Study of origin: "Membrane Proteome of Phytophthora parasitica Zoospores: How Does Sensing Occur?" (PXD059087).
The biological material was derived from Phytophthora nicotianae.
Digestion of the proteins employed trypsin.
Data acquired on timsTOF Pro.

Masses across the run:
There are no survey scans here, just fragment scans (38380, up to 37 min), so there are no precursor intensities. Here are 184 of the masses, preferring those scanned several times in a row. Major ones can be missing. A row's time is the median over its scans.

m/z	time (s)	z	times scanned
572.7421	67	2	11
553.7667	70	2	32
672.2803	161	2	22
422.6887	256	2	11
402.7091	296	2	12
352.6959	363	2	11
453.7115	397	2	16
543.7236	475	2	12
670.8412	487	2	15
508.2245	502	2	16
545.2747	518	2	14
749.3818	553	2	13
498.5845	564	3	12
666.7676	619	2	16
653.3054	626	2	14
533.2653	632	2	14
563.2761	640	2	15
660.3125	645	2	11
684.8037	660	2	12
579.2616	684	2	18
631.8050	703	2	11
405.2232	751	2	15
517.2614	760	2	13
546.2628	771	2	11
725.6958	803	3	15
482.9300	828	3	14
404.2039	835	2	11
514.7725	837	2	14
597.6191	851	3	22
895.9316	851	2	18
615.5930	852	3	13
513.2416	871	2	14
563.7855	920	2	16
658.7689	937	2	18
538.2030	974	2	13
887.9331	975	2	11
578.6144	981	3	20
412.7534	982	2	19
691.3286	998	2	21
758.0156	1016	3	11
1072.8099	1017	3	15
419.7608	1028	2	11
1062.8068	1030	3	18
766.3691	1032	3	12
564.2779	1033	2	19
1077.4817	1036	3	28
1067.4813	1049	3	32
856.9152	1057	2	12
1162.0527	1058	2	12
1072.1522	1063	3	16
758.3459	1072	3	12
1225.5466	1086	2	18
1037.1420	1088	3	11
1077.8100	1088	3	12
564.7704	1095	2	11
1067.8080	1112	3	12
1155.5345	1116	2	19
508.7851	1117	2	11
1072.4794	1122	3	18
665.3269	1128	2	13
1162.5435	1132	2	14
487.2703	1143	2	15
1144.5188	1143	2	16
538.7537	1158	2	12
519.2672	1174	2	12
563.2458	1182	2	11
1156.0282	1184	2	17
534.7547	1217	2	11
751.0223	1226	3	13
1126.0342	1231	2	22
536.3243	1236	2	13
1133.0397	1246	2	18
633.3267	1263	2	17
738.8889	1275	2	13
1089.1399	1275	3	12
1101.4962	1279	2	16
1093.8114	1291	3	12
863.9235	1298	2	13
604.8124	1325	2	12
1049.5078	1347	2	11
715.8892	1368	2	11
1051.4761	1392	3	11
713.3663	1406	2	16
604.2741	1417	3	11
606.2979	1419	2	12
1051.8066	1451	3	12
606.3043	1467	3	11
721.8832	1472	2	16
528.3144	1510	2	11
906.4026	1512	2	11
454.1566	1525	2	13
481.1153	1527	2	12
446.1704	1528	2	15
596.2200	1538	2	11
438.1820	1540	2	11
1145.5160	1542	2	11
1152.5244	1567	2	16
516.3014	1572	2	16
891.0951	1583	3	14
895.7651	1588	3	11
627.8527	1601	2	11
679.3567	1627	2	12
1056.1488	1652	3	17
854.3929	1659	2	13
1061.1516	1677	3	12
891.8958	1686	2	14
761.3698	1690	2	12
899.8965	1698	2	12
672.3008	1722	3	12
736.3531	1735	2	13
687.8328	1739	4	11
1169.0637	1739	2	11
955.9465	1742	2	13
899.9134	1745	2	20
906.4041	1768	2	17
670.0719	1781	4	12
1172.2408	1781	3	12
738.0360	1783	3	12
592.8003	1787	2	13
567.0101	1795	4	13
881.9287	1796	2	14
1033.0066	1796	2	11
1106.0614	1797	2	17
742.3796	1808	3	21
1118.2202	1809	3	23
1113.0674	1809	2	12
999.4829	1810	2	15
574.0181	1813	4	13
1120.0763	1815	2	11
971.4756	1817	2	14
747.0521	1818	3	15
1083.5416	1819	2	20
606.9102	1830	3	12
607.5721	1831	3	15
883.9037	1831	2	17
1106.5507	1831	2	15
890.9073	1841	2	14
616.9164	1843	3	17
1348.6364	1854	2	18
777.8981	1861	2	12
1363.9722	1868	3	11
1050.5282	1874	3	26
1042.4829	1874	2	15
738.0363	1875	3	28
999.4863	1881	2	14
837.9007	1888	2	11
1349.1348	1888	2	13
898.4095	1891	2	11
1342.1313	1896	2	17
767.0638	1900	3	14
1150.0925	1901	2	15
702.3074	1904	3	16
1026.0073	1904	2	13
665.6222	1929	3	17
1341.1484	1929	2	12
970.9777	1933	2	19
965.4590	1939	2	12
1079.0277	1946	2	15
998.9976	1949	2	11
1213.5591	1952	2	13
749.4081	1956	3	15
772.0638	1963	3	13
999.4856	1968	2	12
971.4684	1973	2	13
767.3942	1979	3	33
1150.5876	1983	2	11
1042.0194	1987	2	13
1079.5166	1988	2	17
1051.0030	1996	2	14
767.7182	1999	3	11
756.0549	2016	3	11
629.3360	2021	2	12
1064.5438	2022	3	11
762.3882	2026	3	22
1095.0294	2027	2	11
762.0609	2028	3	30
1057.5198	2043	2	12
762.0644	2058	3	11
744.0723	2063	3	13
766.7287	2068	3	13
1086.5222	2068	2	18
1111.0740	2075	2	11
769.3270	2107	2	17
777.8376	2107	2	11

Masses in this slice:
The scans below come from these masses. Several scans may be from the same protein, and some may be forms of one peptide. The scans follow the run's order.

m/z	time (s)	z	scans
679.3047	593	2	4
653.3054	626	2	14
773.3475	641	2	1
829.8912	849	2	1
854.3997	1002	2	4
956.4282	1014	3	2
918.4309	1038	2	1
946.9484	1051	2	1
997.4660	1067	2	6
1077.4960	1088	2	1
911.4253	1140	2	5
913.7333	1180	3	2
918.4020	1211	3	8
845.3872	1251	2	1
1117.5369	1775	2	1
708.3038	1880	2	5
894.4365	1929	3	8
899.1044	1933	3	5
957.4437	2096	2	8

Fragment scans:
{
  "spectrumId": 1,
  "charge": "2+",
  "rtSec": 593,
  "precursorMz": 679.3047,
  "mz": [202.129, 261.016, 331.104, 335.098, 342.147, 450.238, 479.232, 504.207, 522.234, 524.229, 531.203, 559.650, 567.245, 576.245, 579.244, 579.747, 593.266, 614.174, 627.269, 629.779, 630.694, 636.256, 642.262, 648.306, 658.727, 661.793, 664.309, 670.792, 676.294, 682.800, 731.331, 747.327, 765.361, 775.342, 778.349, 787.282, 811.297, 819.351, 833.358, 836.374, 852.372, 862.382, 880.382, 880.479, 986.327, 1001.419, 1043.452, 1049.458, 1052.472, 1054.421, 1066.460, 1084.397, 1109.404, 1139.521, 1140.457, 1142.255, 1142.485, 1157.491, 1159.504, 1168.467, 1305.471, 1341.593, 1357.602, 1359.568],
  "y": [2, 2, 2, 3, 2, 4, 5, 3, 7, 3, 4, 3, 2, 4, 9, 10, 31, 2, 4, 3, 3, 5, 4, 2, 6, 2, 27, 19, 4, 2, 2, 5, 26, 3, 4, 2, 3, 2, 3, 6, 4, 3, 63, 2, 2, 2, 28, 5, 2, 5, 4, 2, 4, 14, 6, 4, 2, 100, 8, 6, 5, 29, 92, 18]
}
Top hit: TVNYDTAANTC[+57.0215]K
P(correct): 99%
Protein: Uncharacterized protein (AM587_10004340, A0A0W8CW84)
Identified fragments: 1157.491 (y10) | 1357.602 (precursor) | 880.382 (y8) | 593.266 (b5) | 1043.452 (y9) | 664.309 (y6) | 765.361 (y7) | 670.792 (precursor-NH3++) | 579.747 (y10++ isotope) | 579.244 (y10++) | 522.234 (y4) | 836.374 (b8) | 1140.457 (y10-NH3) | 747.327 (b7-H2O) | 676.294 (b6-H2O) | 576.245 (y5-NH3) | 862.382 (y8-H2O) | 819.351 (b8-NH3)

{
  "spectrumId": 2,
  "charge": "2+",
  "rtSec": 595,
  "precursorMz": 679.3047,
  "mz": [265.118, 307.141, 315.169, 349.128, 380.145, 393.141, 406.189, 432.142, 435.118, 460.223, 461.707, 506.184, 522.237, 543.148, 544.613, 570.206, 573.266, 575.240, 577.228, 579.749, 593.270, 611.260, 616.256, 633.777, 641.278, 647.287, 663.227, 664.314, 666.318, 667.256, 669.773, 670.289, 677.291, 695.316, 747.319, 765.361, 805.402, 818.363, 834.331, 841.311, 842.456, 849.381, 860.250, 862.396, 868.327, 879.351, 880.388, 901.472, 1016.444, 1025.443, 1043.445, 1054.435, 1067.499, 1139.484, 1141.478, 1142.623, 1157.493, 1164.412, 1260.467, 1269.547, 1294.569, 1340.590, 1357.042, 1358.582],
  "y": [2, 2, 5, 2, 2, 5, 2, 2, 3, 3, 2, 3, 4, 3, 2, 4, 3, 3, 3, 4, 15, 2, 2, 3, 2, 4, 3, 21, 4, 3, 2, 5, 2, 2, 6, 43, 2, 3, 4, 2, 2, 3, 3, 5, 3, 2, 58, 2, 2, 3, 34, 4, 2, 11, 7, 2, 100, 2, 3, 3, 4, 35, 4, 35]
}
Same precursor as scan 1 and at about the same time. The peaks in common include scan 1's y4, y6, y7, y8, y9 and y10.
Top hit: TVNYDTAANTC[+57.0215]K
P(correct): 99%
Protein: Uncharacterized protein (AM587_10004340, A0A0W8CW84)
Identified fragments: 1157.493 (y10) | 880.388 (y8) | 765.361 (y7) | 1043.445 (y9) | 664.314 (y6) | 593.270 (y5) | 1139.484 (y10-H2O) | 315.169 (b3) | 393.141 (int(NYD)) | 647.287 (y6-NH3) | 522.237 (y4) | 1025.443 (y9-H2O) | 460.223 (b4-H2O) | 575.240 (b5-H2O) | 818.363 (b8-H2O) | 677.291 (b6-NH3) | 380.145 (int(YDT)) | 307.141 (y2)

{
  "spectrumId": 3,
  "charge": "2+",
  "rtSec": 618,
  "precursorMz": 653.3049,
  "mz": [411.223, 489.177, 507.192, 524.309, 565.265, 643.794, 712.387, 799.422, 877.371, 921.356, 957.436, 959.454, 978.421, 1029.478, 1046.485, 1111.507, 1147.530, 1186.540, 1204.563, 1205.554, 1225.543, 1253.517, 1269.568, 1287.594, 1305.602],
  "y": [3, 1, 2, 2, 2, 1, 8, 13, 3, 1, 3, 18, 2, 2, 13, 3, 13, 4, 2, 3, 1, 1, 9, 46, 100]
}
Top hit: TGTSC[+57.0215]SSTLTYK
P(correct): 99%
Protein: Uncharacterized protein (AM587_10004340, A0A0W8CW84)
Identified fragments: 1305.602 (precursor) | 959.454 (y8) | 1046.485 (y9) | 1147.530 (y10) | 799.422 (y7) | 712.387 (y6) | 1186.540 (y11-H2O) | 877.371 (b9-H2O) | 411.223 (y3) | 524.309 (y4) | 978.421 (b10-H2O) | 1204.563 (y11) | 565.265 (y10-H2O++) | 507.192 (b5) | 489.177 (b5-H2O)

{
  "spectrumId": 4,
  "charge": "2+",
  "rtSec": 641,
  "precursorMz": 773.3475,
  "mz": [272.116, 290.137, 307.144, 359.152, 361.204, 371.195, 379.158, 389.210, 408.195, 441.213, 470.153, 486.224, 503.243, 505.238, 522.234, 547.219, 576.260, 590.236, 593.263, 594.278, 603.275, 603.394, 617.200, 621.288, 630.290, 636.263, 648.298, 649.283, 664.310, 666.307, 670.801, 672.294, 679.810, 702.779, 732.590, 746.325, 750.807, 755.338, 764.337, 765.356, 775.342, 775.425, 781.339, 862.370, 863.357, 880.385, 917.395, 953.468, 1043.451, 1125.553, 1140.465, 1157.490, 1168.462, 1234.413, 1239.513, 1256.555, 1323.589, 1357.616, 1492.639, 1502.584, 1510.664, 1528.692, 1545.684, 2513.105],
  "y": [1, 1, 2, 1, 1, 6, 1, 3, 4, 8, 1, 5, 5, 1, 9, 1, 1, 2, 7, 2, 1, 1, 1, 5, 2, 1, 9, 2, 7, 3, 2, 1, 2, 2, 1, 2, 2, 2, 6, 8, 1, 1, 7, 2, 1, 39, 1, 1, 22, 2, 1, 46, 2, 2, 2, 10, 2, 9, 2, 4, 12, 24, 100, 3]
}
Relative to scan 1, this peptide measures about 188.09 Da heavier. Shared peaks include that scan's y4, y6, y7, y8, y9 and y10. Shifted by that mass: scan 1's b5 to 781.339 (b7 here).
Top hit: TSTVNYDTAANTC[+57.0215]K
P(correct): 99%
Protein: Uncharacterized protein (AM587_10004340, A0A0W8CW84)
Identified fragments: 1545.684 (precursor) | 1157.490 (y10) | 880.385 (y8) | 1043.451 (y9) | 1256.555 (y11) | 648.298 (b6-H2O) | 1357.616 (y12) | 522.234 (y4) | 765.356 (y7) | 593.263 (y5) | 664.310 (y6) | 781.339 (b7) | 371.195 (b4-H2O) | 764.337 (precursor-H2O++) | 486.224 (b5-NH3) | 503.243 (b5) | 408.195 (y3) | 389.210 (b4) | 666.307 (b6) | 670.801 (y12-NH3++) | 1239.513 (y11-NH3) | 307.144 (y2) | 649.283 (b6-NH3) | 862.370 (y8-H2O) | 863.357 (y8-NH3) | 290.137 (b3) | 1140.465 (y10-NH3)

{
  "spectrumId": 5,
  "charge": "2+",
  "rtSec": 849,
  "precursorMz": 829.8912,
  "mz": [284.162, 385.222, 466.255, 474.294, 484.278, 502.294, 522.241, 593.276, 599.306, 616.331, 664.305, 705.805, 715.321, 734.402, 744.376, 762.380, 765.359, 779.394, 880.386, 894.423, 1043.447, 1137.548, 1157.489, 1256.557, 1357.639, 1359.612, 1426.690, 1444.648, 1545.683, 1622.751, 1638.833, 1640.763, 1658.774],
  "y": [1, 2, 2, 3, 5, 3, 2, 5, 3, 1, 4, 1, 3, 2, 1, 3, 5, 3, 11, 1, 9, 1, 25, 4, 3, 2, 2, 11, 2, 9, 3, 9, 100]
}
Relative to scan 4, the neutral mass is about 113.09 Da heavier. The peaks in common include that scan's y4, y5, y6, y7, y8, y9, y10 and y11. Shifted by that mass: that scan's b4 to 502.294 (b5 here), b5 to 616.331 (b6 here), b6 to 779.394 (b7 here), b7 to 894.423 (b8 here).
Top hit: LTSTVNYDTAANTC[+57.0215]K
P(correct): 99%
Protein: Uncharacterized protein (AM587_10004340, A0A0W8CW84)
Identified fragments: 1658.774 (precursor) | 1157.489 (y10) | 880.386 (y8) | 1444.648 (y13) | 1043.447 (y9) | 765.359 (y7) | 593.276 (y5) | 484.278 (b5-H2O) | 1256.557 (y11) | 664.305 (y6) | 502.294 (b5) | 762.380 (b7-NH3) | 599.306 (b6-NH3) | 474.294 (a5) | 779.394 (b7) | 522.241 (y4) | 1545.683 (y14) | 616.331 (b6) | 1137.548 (b11) | 894.423 (b8) | 284.162 (b3-H2O)

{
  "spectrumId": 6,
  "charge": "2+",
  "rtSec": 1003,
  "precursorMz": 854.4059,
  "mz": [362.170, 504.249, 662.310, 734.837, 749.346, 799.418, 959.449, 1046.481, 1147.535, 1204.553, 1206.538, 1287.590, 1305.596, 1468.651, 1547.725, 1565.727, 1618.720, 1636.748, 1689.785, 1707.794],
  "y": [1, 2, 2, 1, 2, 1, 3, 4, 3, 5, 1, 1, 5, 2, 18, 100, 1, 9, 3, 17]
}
Compared with scan 3, the neutral mass is about 402.20 Da heavier. Recurring here: scan 3's y7, y8, y9, y10 and y11.
Top hit: AAPYTGTSC[+57.0215]SSTLTYK
P(correct): 99%
Protein: Uncharacterized protein (AM587_10004340, A0A0W8CW84)
Identified fragments: 1565.727 (y14) | 1547.725 (y14-H2O) | 1707.794 (precursor) | 1636.748 (y15) | 1204.553 (y11) | 1305.596 (y12) | 1046.481 (y9) | 959.449 (y8) | 1147.535 (y10) | 1468.651 (y13) | 504.249 (b5) | 749.346 (b8) | 662.310 (b7) | 1287.590 (y12-H2O) | 799.418 (y7) | 362.170 (int(PYT)) | 1618.720 (y15-H2O) | 734.837 (y13++)

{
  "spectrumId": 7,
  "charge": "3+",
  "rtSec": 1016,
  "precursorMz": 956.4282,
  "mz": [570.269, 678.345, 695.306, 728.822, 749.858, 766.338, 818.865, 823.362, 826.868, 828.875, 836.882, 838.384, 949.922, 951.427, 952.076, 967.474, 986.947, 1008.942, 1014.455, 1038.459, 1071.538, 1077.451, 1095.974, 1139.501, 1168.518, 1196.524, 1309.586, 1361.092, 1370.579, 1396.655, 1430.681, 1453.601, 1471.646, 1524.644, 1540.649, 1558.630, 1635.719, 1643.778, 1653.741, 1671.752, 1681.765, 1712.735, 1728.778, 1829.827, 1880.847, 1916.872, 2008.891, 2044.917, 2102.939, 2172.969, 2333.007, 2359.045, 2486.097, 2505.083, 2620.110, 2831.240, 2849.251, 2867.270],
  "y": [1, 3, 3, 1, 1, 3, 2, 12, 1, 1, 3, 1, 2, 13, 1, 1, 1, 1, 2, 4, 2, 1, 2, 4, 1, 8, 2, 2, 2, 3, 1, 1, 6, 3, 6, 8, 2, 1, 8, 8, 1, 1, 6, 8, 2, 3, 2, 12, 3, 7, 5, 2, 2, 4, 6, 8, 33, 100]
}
Top hit: KYTDGIC[+57.0215]GSGETTTSLGTSQGAC[+57.0215]TADTK
P(correct): 99%
Protein: Uncharacterized protein (AM587_10004340, A0A0W8CW84)
Identified fragments: 2867.270 (precursor) | 951.427 (y9) | 2044.917 (b20) | 823.362 (y8) | 1829.827 (b18) | 1671.752 (b16) | 1196.524 (y12) | 1653.741 (b16-H2O) | 2172.969 (b22) | 1728.778 (b17) | 1540.649 (b15-H2O) | 2620.110 (b26) | 1471.646 (b14) | 2333.007 (b23) | 1038.459 (y10) | 2505.083 (b25) | 1139.501 (y11) | 695.306 (y6) | 1916.872 (b19) | 1396.655 (y14) | 766.338 (y7) | 678.345 (b6) | 949.922 (b19-H2O++) | 1309.586 (y13) | 1014.455 (b20-NH3++) | 1361.092 (b27++) | 1370.579 (b13) | 986.947 (y20++) | 838.384 (b7) | 1681.765 (y17-H2O) | 1453.601 (b14-H2O)

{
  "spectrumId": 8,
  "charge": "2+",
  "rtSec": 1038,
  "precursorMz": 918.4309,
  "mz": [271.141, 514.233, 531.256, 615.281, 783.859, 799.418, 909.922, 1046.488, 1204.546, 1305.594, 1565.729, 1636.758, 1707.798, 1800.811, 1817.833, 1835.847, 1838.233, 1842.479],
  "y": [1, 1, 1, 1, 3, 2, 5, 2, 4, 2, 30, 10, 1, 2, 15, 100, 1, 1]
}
Against scan 6, the neutral mass is about 128.05 Da heavier. The peaks in common include scan 6's y7, y9, y11, y12, y14 and y15.
Top hit: QAAPYTGTSC[+57.0215]SSTLTYK
P(correct): 90%
Protein: Uncharacterized protein (AM587_10004340, A0A0W8CW84)
Identified fragments: 1835.847 (precursor) | 1565.729 (y14) | 1636.758 (y15) | 909.922 (precursor-NH3++) | 1204.546 (y11) | 1305.594 (y12) | 1046.488 (y9) | 799.418 (y7) | 514.233 (b5-NH3) | 615.281 (b6-NH3) | 1707.798 (y16) | 531.256 (b5) | 271.141 (b3)

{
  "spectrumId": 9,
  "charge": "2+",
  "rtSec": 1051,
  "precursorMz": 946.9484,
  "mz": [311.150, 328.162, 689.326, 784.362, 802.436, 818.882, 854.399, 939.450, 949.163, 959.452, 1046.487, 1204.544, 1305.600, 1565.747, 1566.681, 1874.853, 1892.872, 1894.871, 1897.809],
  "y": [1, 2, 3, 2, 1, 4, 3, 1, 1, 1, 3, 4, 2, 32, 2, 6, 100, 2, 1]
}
Against scan 8, this peptide measures about 57.04 Da heavier. Recurring here: that scan's y9, y11 and y12.
Top hit: GQAAPYTGTSC[+57.0215]SSTLTYK
P(correct): 90%
Protein: Uncharacterized protein (AM587_10004340, A0A0W8CW84)
Identified fragments: 1892.872 (precursor) | 818.882 (y15++) | 1204.544 (y11) | 854.399 (y16++) | 689.326 (b7) | 1046.487 (y9) | 1305.600 (y12) | 1566.681 (b16-NH3) | 328.162 (b4) | 959.452 (y8)

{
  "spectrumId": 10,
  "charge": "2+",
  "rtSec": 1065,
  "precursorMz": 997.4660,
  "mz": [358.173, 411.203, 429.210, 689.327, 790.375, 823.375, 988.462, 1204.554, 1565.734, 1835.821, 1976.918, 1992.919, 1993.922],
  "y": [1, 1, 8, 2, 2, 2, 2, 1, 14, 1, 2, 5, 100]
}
Compared with scan 8, this peptide measures about 158.07 Da heavier. The peaks in common include scan 8's y11. Shifted by that mass: scan 8's b3 to 429.210 (b5 here), b5 to 689.327 (b7 here).
Top hit: TGQAAPYTGTSC[+57.0215]SSTLTYK
P(correct): 90%
Protein: Uncharacterized protein (AM587_10004340, A0A0W8CW84)
Identified fragments: 1993.922 (precursor) | 429.210 (b5) | 790.375 (b8) | 988.462 (precursor-H2O++) | 689.327 (b7) | 1204.554 (y11) | 411.203 (b5-H2O) | 358.173 (b4)

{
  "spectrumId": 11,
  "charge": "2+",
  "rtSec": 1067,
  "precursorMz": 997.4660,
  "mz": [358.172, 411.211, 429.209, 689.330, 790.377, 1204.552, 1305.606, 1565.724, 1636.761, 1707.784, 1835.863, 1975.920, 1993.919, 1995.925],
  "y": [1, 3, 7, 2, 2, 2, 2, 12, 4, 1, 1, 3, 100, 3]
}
The same precursor as scan 10 and at about the same time. Recurring here: scan 10's b4, b5, b7, b8 and y11.
Top hit: TGQAAPYTGTSC[+57.0215]SSTLTYK
P(correct): 90%
Protein: Uncharacterized protein (AM587_10004340, A0A0W8CW84)
Identified fragments: 1993.919 (precursor) | 1565.724 (y14) | 429.209 (b5) | 1636.761 (y15) | 790.377 (b8) | 689.330 (b7) | 1204.552 (y11) | 1305.606 (y12) | 358.172 (b4) | 1835.863 (y17) | 1707.784 (y16)

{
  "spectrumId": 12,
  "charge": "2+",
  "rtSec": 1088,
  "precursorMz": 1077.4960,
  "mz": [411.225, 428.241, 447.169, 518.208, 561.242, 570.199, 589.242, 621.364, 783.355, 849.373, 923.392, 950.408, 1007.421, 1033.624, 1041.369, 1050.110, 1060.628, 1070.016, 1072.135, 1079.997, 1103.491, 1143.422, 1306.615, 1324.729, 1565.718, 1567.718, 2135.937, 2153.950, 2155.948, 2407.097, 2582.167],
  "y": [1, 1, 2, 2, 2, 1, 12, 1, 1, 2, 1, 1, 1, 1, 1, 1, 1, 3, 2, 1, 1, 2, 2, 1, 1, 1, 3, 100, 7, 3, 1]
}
Top hit: C[+57.0215]TGQAAPYTGTSC[+57.0215]SSTLTYK
P(correct): 90%
Protein: Uncharacterized protein (AM587_10004340, A0A0W8CW84)
Identified fragments: 2153.950 (precursor) | 589.242 (b6) | 518.208 (b5) | 447.169 (b4) | 1007.421 (b10) | 1565.718 (y14) | 783.355 (y14++) | 411.225 (y3) | 950.408 (b9)

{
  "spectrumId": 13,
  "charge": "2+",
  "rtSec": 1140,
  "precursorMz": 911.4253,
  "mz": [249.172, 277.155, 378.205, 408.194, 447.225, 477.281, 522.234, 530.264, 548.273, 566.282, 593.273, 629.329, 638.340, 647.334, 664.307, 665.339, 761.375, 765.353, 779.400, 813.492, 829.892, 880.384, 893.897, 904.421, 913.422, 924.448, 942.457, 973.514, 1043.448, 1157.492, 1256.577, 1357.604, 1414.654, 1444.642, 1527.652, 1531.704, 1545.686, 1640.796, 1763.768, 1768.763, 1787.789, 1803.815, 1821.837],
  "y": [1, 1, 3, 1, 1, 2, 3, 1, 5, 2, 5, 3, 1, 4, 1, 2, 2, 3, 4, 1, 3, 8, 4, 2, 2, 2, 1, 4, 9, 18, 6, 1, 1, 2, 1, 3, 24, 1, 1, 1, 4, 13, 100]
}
Relative to scan 5, this peptide measures about 163.07 Da heavier. Shared peaks include scan 5's y5, y6, y7, y8, y9, y10, y13 and y14. Shifted by that mass: scan 5's b6 to 779.400 (b7 here), b7 to 942.457 (b8 here).
Top hit: YLTSTVNYDTAANTC[+57.0215]K
P(correct): 99%
Protein: Uncharacterized protein (AM587_10004340, A0A0W8CW84)
Identified fragments: 1821.837 (precursor) | 1545.686 (y14) | 1157.492 (y10) | 1043.448 (y9) | 880.384 (y8) | 593.273 (y5) | 548.273 (b5-H2O) | 647.334 (b6-H2O) | 779.400 (b7) | 829.892 (y15++) | 522.234 (y4) | 378.205 (b3) | 765.353 (y7) | 566.282 (b5) | 1444.642 (y13) | 761.375 (b7-H2O) | 924.448 (b8-H2O) | 1357.604 (y12) | 277.155 (b2) | 942.457 (b8) | 447.225 (b4-H2O) | 408.194 (y3) | 664.307 (y6) | 1414.654 (b13)

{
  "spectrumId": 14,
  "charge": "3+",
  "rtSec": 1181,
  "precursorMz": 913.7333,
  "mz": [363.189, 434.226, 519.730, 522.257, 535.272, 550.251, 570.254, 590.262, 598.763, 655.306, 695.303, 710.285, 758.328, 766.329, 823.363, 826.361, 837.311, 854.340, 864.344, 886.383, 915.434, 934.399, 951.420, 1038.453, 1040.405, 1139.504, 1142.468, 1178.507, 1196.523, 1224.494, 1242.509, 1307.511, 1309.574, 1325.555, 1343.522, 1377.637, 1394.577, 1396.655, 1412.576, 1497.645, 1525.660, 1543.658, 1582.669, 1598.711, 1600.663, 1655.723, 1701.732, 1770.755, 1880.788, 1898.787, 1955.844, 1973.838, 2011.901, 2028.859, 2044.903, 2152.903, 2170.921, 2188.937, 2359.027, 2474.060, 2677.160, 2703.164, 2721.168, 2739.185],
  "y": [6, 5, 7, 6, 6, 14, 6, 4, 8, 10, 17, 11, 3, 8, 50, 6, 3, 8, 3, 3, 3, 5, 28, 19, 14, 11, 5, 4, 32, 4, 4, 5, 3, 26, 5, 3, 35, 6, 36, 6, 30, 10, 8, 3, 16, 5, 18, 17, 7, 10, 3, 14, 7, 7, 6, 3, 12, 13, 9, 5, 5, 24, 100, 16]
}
Compared with scan 7, this peptide measures about 128.08 Da lighter. The peaks in common include scan 7's y6, y7, y8, y9, y10, y11, y12 and y14. Shifted by that mass: that scan's b6 to 550.251 (b5 here), b7 to 710.285 (b6 here), b13 to 1242.509 (b12 here), b16 to 1543.658 (b15 here), b17 to 1600.663 (b16 here).
Top hit: YTDGIC[+57.0215]GSGETTTSLGTSQGAC[+57.0215]TADTK
P(correct): 99%
Protein: Uncharacterized protein (AM587_10004340, A0A0W8CW84)
Identified fragments: 823.363 (y8) | 1412.576 (b14-H2O) | 1196.523 (y12) | 1525.660 (b15-H2O) | 951.420 (y9) | 1038.453 (y10) | 1701.732 (b17) | 695.303 (y6) | 1770.755 (b18-H2O) | 2739.185 (precursor) | 1600.663 (b16) | 550.251 (b5) | 1040.405 (b10) | 1973.838 (b20) | 1139.504 (y11) | 710.285 (b6) | 655.306 (y13++) | 1543.658 (b15) | 1898.787 (b19-H2O) | 1582.669 (b16-H2O) | 598.763 (y12++) | 854.340 (b8) | 766.329 (y7) | 519.730 (y10++) | 2011.901 (y21-H2O) | 363.189 (y3) | 1396.655 (y14) | 535.272 (y5) | 522.257 (a5) | 2044.903 (b21) | 570.254 (y11++) | 934.399 (y9-NH3) | 1343.522 (b13) | 434.226 (y4) | 1242.509 (b12) | 1224.494 (b12-H2O) | 1178.507 (y12-H2O) | 1955.844 (b20-H2O) | 1598.711 (y16)

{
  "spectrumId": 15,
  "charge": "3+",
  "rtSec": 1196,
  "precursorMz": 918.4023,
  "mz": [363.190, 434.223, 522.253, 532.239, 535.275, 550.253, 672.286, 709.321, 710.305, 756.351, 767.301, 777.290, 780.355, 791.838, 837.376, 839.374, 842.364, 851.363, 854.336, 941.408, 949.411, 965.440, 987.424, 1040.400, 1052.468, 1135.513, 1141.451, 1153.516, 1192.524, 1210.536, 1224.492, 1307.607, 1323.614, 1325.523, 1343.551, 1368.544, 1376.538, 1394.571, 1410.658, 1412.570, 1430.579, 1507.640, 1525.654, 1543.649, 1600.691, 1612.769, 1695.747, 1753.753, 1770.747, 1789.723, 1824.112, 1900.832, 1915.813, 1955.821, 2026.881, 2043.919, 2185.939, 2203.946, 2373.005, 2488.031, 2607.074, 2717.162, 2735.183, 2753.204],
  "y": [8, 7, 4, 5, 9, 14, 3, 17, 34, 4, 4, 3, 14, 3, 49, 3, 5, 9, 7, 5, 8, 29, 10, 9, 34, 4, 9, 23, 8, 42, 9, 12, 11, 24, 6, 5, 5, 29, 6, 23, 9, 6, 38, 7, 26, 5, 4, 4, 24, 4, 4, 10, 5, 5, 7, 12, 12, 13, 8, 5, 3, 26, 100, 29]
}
Compared with scan 14, the neutral mass is about 14.01 Da heavier. Shared peaks include scan 14's b8, b10, b13, b15, b16, y3, y4 and y5. Moved by the same mass: scan 14's y6 to 709.321, y8 to 837.376, y9 to 965.440, y10 to 1052.468, y11 to 1153.516.
Top hit: YTDGIC[+57.0215]GSGETTTSLGTSQGAC[+71.0371]TADTK
P(correct): 90%
Protein: Uncharacterized protein (AM587_10004340, A0A0W8CW84)
Identified fragments: 837.376 (y8) | 1210.536 (y12) | 1525.654 (b15-H2O) | 1052.468 (y10) | 965.440 (y9) | 2753.204 (precursor) | 1600.691 (b16) | 1325.523 (b13-H2O) | 1770.747 (b18-H2O) | 1153.516 (y11) | 1412.570 (b14-H2O) | 709.321 (y6) | 550.253 (b5) | 780.355 (y7) | 2203.946 (y22) | 2185.939 (y22-H2O) | 2043.919 (y21) | 1323.614 (y13) | 1224.492 (b12-H2O) | 535.275 (y5) | 1430.579 (b14) | 1141.451 (b11) | 1040.400 (b10) | 1192.524 (y12-H2O) | 2373.005 (b24-H2O) | 363.190 (y3) | 2026.881 (b21-H2O) | 1543.649 (b15) | 854.336 (b8) | 434.223 (y4) | 1410.658 (y14) | 1343.551 (b13) | 532.239 (b5-H2O) | 1612.769 (y16) | 1955.821 (b20-H2O) | 2488.031 (b25-H2O) | 1135.513 (y11-H2O) | 756.351 (y15++) | 767.301 (b7) | 522.253 (a5) | 2607.074 (b26)

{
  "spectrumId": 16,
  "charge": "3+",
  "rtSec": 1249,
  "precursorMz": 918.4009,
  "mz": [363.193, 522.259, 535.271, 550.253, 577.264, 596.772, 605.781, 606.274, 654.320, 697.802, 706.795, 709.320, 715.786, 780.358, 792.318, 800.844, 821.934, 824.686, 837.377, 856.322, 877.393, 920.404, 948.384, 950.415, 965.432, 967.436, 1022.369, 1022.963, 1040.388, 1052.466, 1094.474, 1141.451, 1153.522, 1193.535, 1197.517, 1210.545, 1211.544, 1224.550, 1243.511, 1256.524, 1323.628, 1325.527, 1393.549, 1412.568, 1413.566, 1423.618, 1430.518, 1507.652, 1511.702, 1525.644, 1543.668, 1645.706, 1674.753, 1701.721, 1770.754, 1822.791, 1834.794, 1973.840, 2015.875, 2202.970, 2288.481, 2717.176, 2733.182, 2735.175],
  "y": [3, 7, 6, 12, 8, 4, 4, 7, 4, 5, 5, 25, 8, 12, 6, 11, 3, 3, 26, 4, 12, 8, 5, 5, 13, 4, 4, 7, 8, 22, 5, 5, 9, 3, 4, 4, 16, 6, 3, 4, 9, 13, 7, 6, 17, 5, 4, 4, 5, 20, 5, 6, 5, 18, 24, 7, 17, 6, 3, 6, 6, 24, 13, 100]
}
Same precursor as scan 15. Recurring here: that scan's y6, y7, y8, y9, y10, y11, y12 and y13.
Top hit: YTDGIC[+57.0215]GSGETTTSLGTSQGAC[+71.0371]TADTK
P(correct): 90%
Protein: Uncharacterized protein (AM587_10004340, A0A0W8CW84)
Identified fragments: 837.377 (y8) | 709.320 (y6) | 1770.754 (b18-H2O) | 1052.466 (y10) | 1525.644 (b15-H2O) | 1701.721 (b17) | 965.432 (y9) | 1325.527 (b13-H2O) | 780.358 (y7) | 550.253 (b5) | 1153.522 (y11) | 1323.628 (y13) | 577.264 (y11++) | 1040.388 (b10) | 522.259 (a5) | 1973.840 (b20) | 535.271 (y5) | 1412.568 (b14-H2O) | 1141.451 (b11) | 1543.668 (b15) | 1511.702 (y15) | 950.415 (y19++) | 596.772 (y12-H2O++) | 1210.545 (y12) | 1022.369 (b10-H2O) | 605.781 (y12++) | 363.193 (y3)

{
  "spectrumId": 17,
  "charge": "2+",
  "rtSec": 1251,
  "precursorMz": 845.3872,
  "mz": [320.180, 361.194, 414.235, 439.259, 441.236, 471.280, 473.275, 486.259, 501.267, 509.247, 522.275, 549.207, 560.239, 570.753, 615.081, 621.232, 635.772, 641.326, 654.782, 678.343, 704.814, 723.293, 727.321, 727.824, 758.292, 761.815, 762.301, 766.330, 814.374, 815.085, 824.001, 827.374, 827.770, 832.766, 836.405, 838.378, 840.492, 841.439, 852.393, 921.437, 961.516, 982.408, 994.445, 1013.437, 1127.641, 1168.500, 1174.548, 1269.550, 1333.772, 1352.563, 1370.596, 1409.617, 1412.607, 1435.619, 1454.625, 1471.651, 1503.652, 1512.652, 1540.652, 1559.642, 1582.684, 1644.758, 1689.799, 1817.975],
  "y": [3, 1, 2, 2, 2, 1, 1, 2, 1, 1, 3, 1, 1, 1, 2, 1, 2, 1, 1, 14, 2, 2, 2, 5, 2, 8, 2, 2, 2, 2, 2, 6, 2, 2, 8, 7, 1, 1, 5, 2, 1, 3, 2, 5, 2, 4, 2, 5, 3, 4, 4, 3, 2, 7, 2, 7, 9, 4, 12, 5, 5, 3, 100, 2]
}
Against scan 7, the neutral mass is about 1177.50 Da lighter. Recurring here: that scan's b6, b7, b13 and b14.
Top hit: KYTDGIC[+57.0215]GSGETTTSL
P(correct): 80%
Protein: Uncharacterized protein (AM587_10004340, A0A0W8CW84), if the peptide is right
Identified fragments: 678.343 (b6) | 1540.652 (b15-H2O) | 1471.651 (b14) | 838.378 (b7) | 1269.550 (b12) | 852.393 (y9) | 1352.563 (b13-H2O) | 1370.596 (b13) | 1168.500 (b11) | 320.180 (y3) | 522.275 (y5) | 727.321 (b14-H2O++) | 1454.625 (b14-NH3)

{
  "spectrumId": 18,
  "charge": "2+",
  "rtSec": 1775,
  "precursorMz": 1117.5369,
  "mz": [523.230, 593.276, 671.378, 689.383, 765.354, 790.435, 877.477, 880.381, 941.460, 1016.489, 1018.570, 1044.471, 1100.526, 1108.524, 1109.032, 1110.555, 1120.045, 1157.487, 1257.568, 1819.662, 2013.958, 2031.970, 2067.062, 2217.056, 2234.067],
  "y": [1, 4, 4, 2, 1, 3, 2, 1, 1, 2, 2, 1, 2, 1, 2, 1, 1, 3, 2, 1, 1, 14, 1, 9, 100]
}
Against scan 13, this peptide measures about 412.22 Da heavier. The peaks in common include that scan's y5, y7, y8 and y10. Shifted by that mass: scan 13's b2 to 689.383 (b6 here), b3 to 790.435 (b7 here).
Top hit: TTPLYLTSTVNYDTAANTC[+57.0215]K
P(correct): 90%
Protein: Uncharacterized protein (AM587_10004340, A0A0W8CW84)
Identified fragments: 2234.067 (precursor) | 2031.970 (y18) | 671.378 (b6-H2O) | 593.276 (y5) | 1157.487 (y10) | 790.435 (b7) | 1109.032 (precursor-NH3++) | 689.383 (b6) | 877.477 (b8) | 1016.489 (y18++) | 765.354 (y7) | 2013.958 (y18-H2O) | 1108.524 (precursor-H2O++) | 880.381 (y8)

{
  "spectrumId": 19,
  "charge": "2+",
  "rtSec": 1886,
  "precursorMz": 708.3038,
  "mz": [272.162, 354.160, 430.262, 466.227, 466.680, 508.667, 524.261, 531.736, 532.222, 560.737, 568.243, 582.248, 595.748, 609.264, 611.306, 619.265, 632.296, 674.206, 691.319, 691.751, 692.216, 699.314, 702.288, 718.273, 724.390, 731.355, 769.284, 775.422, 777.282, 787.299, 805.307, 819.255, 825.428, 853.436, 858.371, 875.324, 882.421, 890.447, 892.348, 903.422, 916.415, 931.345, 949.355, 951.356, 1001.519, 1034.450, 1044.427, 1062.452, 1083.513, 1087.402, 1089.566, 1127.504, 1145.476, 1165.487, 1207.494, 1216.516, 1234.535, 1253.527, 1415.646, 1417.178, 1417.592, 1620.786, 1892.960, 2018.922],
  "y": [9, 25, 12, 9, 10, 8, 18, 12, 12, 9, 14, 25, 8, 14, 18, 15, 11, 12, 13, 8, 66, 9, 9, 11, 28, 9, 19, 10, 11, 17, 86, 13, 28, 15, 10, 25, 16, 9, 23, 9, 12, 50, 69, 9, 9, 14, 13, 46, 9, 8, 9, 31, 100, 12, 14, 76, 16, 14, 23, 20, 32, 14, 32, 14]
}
Top hit: SC[+57.0215]ADEELSGITAY
P(correct): 99%
Protein: Uncharacterized protein (AM587_10004340, A0A0W8CW84)
Identified fragments: 1145.476 (b11-H2O) | 805.307 (b7) | 1216.516 (b12-H2O) | 949.355 (b9) | 692.216 (b6) | 931.345 (b9-H2O) | 1062.452 (b10) | 724.390 (y7) | 354.160 (y3) | 892.348 (b8) | 611.306 (y6) | 787.299 (b7-H2O) | 1234.535 (b12) | 853.436 (y8) | 1034.450 (a10) | 1044.427 (b10-H2O) | 674.206 (b6-H2O) | 272.162 (int(GIT))

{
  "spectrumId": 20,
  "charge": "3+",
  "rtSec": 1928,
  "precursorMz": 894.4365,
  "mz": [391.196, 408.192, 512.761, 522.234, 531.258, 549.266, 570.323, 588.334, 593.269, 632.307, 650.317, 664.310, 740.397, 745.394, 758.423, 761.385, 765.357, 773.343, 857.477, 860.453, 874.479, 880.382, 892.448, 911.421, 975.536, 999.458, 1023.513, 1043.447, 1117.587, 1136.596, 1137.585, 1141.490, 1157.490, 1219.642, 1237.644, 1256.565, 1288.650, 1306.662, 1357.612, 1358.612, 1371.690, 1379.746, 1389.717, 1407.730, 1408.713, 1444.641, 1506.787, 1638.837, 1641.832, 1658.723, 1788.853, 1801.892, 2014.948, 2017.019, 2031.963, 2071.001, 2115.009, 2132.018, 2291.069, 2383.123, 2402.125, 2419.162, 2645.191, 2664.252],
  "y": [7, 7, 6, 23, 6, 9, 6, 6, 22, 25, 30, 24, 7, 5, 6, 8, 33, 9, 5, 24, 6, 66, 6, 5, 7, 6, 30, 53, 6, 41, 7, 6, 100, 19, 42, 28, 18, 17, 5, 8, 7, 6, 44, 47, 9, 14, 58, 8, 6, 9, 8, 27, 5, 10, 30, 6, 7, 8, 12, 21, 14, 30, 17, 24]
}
Relative to scan 18, the neutral mass is about 447.23 Da heavier. The peaks in common include scan 18's y5, y7, y8, y10 and y18. Moved by the same mass: that scan's b6 to 1136.596 (b11 here), b7 to 1237.644 (b12 here).
Top hit: VYGAGTTPLYLTSTVNYDTAANTC[+57.0215]K
P(correct): 99%
Protein: Uncharacterized protein (AM587_10004340, A0A0W8CW84)
Identified fragments: 1157.490 (y10) | 880.382 (y8) | 1506.787 (b15-H2O) | 1043.447 (y9) | 1407.730 (b14-H2O) | 1237.644 (b12) | 1136.596 (b11) | 765.357 (y7) | 1023.513 (b10) | 2031.963 (y18) | 2419.162 (y23) | 650.317 (b7) | 1256.565 (y11) | 1801.892 (b17) | 632.307 (b7-H2O) | 860.453 (b9) | 664.310 (y6) | 522.234 (y4) | 593.269 (y5) | 1219.642 (b12-H2O) | 1306.662 (b13-H2O) | 2402.125 (y23-NH3) | 1444.641 (y13) | 2291.069 (y21) | 549.266 (b6) | 773.343 (y14++) | 1358.612 (y12 isotope) | 1638.837 (b16) | 2115.009 (y19-H2O) | 408.192 (y3) | 391.196 (b4) | 531.258 (b6-H2O) | 2071.001 (b20-H2O) | 911.421 (y16++) | 2014.948 (y18-NH3) | 1357.612 (y12)

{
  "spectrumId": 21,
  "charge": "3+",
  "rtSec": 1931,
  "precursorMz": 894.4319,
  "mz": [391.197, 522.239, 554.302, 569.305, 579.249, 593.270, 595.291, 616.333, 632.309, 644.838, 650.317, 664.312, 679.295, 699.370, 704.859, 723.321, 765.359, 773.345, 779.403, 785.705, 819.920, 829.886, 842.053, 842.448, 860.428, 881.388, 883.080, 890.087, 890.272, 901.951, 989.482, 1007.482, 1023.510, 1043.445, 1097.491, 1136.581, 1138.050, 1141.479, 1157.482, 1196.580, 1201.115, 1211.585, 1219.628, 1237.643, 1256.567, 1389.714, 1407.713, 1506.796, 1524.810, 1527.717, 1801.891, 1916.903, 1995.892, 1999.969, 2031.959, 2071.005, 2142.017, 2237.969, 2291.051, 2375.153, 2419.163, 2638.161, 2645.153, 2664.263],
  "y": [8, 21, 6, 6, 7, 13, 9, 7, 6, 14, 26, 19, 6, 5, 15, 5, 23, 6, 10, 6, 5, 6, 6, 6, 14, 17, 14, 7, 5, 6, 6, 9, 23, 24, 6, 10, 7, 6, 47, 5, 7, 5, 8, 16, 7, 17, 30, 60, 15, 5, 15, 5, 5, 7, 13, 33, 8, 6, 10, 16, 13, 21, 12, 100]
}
The same precursor as scan 20 and at about the same time. The peaks in common include that scan's y7, y9, y10, y11, y14++, y18, y21 and y23.
Top hit: VYGAGTTPLYLTSTVNYDTAANTC[+57.0215]K
P(correct): 99%
Protein: Uncharacterized protein (AM587_10004340, A0A0W8CW84)
Identified fragments: 1506.796 (b15-H2O) | 1157.482 (y10) | 2071.005 (b20-H2O) | 1407.713 (b14-H2O) | 650.317 (b7) | 1043.445 (y9) | 765.359 (y7) | 1023.510 (b10) | 522.239 (y4) | 664.312 (y6) | 1237.643 (b12) | 2375.153 (b23) | 1801.891 (b17) | 1524.810 (b15) | 593.270 (y5) | 2031.959 (y18) | 2419.163 (y23) | 1136.581 (b11) | 2291.051 (y21) | 1007.482 (y18-H2O++) | 1219.628 (b12-H2O) | 391.197 (b4) | 2142.017 (b21-H2O) | 1999.969 (b19-H2O) | 579.249 (y10++) | 1256.567 (y11) | 829.886 (y15++) | 632.309 (b7-H2O) | 679.295 (y12++) | 773.345 (y14++) | 842.448 (b9-H2O) | 1916.903 (b18)

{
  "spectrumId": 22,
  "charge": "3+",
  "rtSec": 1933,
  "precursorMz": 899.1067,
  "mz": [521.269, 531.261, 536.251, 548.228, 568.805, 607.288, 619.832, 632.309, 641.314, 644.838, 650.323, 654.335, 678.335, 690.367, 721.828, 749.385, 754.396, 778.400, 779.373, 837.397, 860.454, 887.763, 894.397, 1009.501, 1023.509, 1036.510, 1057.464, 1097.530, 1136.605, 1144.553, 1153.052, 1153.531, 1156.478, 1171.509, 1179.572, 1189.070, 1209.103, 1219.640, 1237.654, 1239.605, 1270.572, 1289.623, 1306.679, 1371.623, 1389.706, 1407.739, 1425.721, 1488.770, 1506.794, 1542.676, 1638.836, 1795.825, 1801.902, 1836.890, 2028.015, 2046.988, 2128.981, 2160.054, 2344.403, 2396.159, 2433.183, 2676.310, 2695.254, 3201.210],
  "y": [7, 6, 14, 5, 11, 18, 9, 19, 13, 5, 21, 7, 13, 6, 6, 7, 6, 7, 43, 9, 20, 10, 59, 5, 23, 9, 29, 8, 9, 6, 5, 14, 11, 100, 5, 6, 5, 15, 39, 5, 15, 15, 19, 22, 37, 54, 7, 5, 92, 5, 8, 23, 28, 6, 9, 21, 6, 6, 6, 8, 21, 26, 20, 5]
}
Against scan 20, this peptide measures about 14.01 Da heavier. Recurring here: scan 20's b7, b9, b10, b11, b12, b16 and b17. Shifted by that mass: that scan's y4 to 536.251, y5 to 607.288, y6 to 678.335, y7 to 779.373, y8 to 894.397.
Top hit: VYGAGTTPLYLTSTVNYDTAANTC[+71.0371]K
P(correct): 70%
Protein: Uncharacterized protein (AM587_10004340, A0A0W8CW84), if the peptide is right
Identified fragments: 1171.509 (y10) | 1506.794 (b15-H2O) | 894.397 (y8) | 1407.739 (b14-H2O) | 779.373 (y7) | 1237.654 (b12) | 1057.464 (y9) | 1801.902 (b17) | 1023.509 (b10) | 1371.623 (y12) | 2433.183 (y23) | 650.323 (b7) | 860.454 (b9) | 632.309 (b7-H2O) | 1306.679 (b13-H2O) | 607.288 (y5) | 1219.640 (b12-H2O) | 1289.623 (y24-H2O++) | 1270.572 (y11) | 536.251 (y4) | 678.335 (y6) | 1136.605 (b11) | 1638.836 (b16) | 1425.721 (b14) | 2160.054 (b21) | 1144.553 (y21-NH3++) | 531.261 (b6-H2O) | 1179.572 (y22-H2O++) | 1153.052 (y21++) | 1542.676 (y14-NH3)

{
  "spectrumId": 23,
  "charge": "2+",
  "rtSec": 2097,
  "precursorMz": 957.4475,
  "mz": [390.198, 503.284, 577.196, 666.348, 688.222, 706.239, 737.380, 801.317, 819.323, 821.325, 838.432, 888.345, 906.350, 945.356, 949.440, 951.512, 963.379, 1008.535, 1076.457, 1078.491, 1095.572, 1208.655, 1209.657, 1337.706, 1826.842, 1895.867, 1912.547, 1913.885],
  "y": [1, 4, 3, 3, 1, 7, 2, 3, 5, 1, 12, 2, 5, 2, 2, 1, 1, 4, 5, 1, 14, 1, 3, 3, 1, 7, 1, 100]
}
Top hit: SC[+71.0371]ADEELSGITAYLADGK
P(correct): 70%
Protein: Uncharacterized protein (AM587_10004340, A0A0W8CW84), if the peptide is right
Identified fragments: 1913.885 (precursor) | 1095.572 (y11) | 838.432 (y8) | 706.239 (b6) | 819.323 (b7) | 906.350 (b8) | 1076.457 (b10) | 1008.535 (y10) | 503.284 (y5) | 1337.706 (y13) | 666.348 (y6) | 577.196 (b5) | 801.317 (b7-H2O) | 737.380 (y7) | 945.356 (b9-H2O) | 888.345 (b8-H2O) | 390.198 (y4) | 1826.842 (y17) | 688.222 (b6-H2O) | 951.512 (y9) | 1208.655 (y12) | 963.379 (b9)

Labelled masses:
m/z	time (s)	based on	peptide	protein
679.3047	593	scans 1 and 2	TVNYDTAANTC[+57.0215]K	Uncharacterized protein (A0A0W8CW84)
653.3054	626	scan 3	TGTSC[+57.0215]SSTLTYK	Uncharacterized protein (A0A0W8CW84)
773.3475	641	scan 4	TSTVNYDTAANTC[+57.0215]K	Uncharacterized protein (A0A0W8CW84)
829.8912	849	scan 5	LTSTVNYDTAANTC[+57.0215]K	Uncharacterized protein (A0A0W8CW84)
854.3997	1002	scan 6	AAPYTGTSC[+57.0215]SSTLTYK	Uncharacterized protein (A0A0W8CW84)
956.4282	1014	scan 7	KYTDGIC[+57.0215]GSGETTTSLGTSQGAC[+57.0215]TADTK	Uncharacterized protein (A0A0W8CW84)
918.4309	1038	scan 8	QAAPYTGTSC[+57.0215]SSTLTYK	Uncharacterized protein (A0A0W8CW84)
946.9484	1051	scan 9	GQAAPYTGTSC[+57.0215]SSTLTYK	Uncharacterized protein (A0A0W8CW84)
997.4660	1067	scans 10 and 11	TGQAAPYTGTSC[+57.0215]SSTLTYK	Uncharacterized protein (A0A0W8CW84)
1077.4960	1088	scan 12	C[+57.0215]TGQAAPYTGTSC[+57.0215]SSTLTYK	Uncharacterized protein (A0A0W8CW84)
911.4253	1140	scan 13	YLTSTVNYDTAANTC[+57.0215]K	Uncharacterized protein (A0A0W8CW84)
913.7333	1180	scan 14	YTDGIC[+57.0215]GSGETTTSLGTSQGAC[+57.0215]TADTK	Uncharacterized protein (A0A0W8CW84)
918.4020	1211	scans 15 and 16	YTDGIC[+57.0215]GSGETTTSLGTSQGAC[+71.0371]TADTK	Uncharacterized protein (A0A0W8CW84)
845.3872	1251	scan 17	KYTDGIC[+57.0215]GSGETTTSL (uncertain)	Uncharacterized protein (A0A0W8CW84), if the peptide is right
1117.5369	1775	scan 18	TTPLYLTSTVNYDTAANTC[+57.0215]K	Uncharacterized protein (A0A0W8CW84)
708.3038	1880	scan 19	SC[+57.0215]ADEELSGITAY	Uncharacterized protein (A0A0W8CW84)
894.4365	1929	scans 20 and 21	VYGAGTTPLYLTSTVNYDTAANTC[+57.0215]K	Uncharacterized protein (A0A0W8CW84)
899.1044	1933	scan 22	VYGAGTTPLYLTSTVNYDTAANTC[+71.0371]K (uncertain)	Uncharacterized protein (A0A0W8CW84), if the peptide is right
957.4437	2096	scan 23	SC[+71.0371]ADEELSGITAYLADGK (uncertain)	Uncharacterized protein (A0A0W8CW84), if the peptide is right

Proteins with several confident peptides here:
- Scans 1, 2, 3, 4, 5, 6, 7, 8, 9, 10, 11, 12, 13, 14, 15, 16, 18, 19, 20 and 21: 15 peptides of Uncharacterized protein (AM587_10004340, A0A0W8CW84). These scans cover residues 603-615, 644-696 and 719-738 of its 3014 residues. Scans 17, 22 and 23 may belong here too.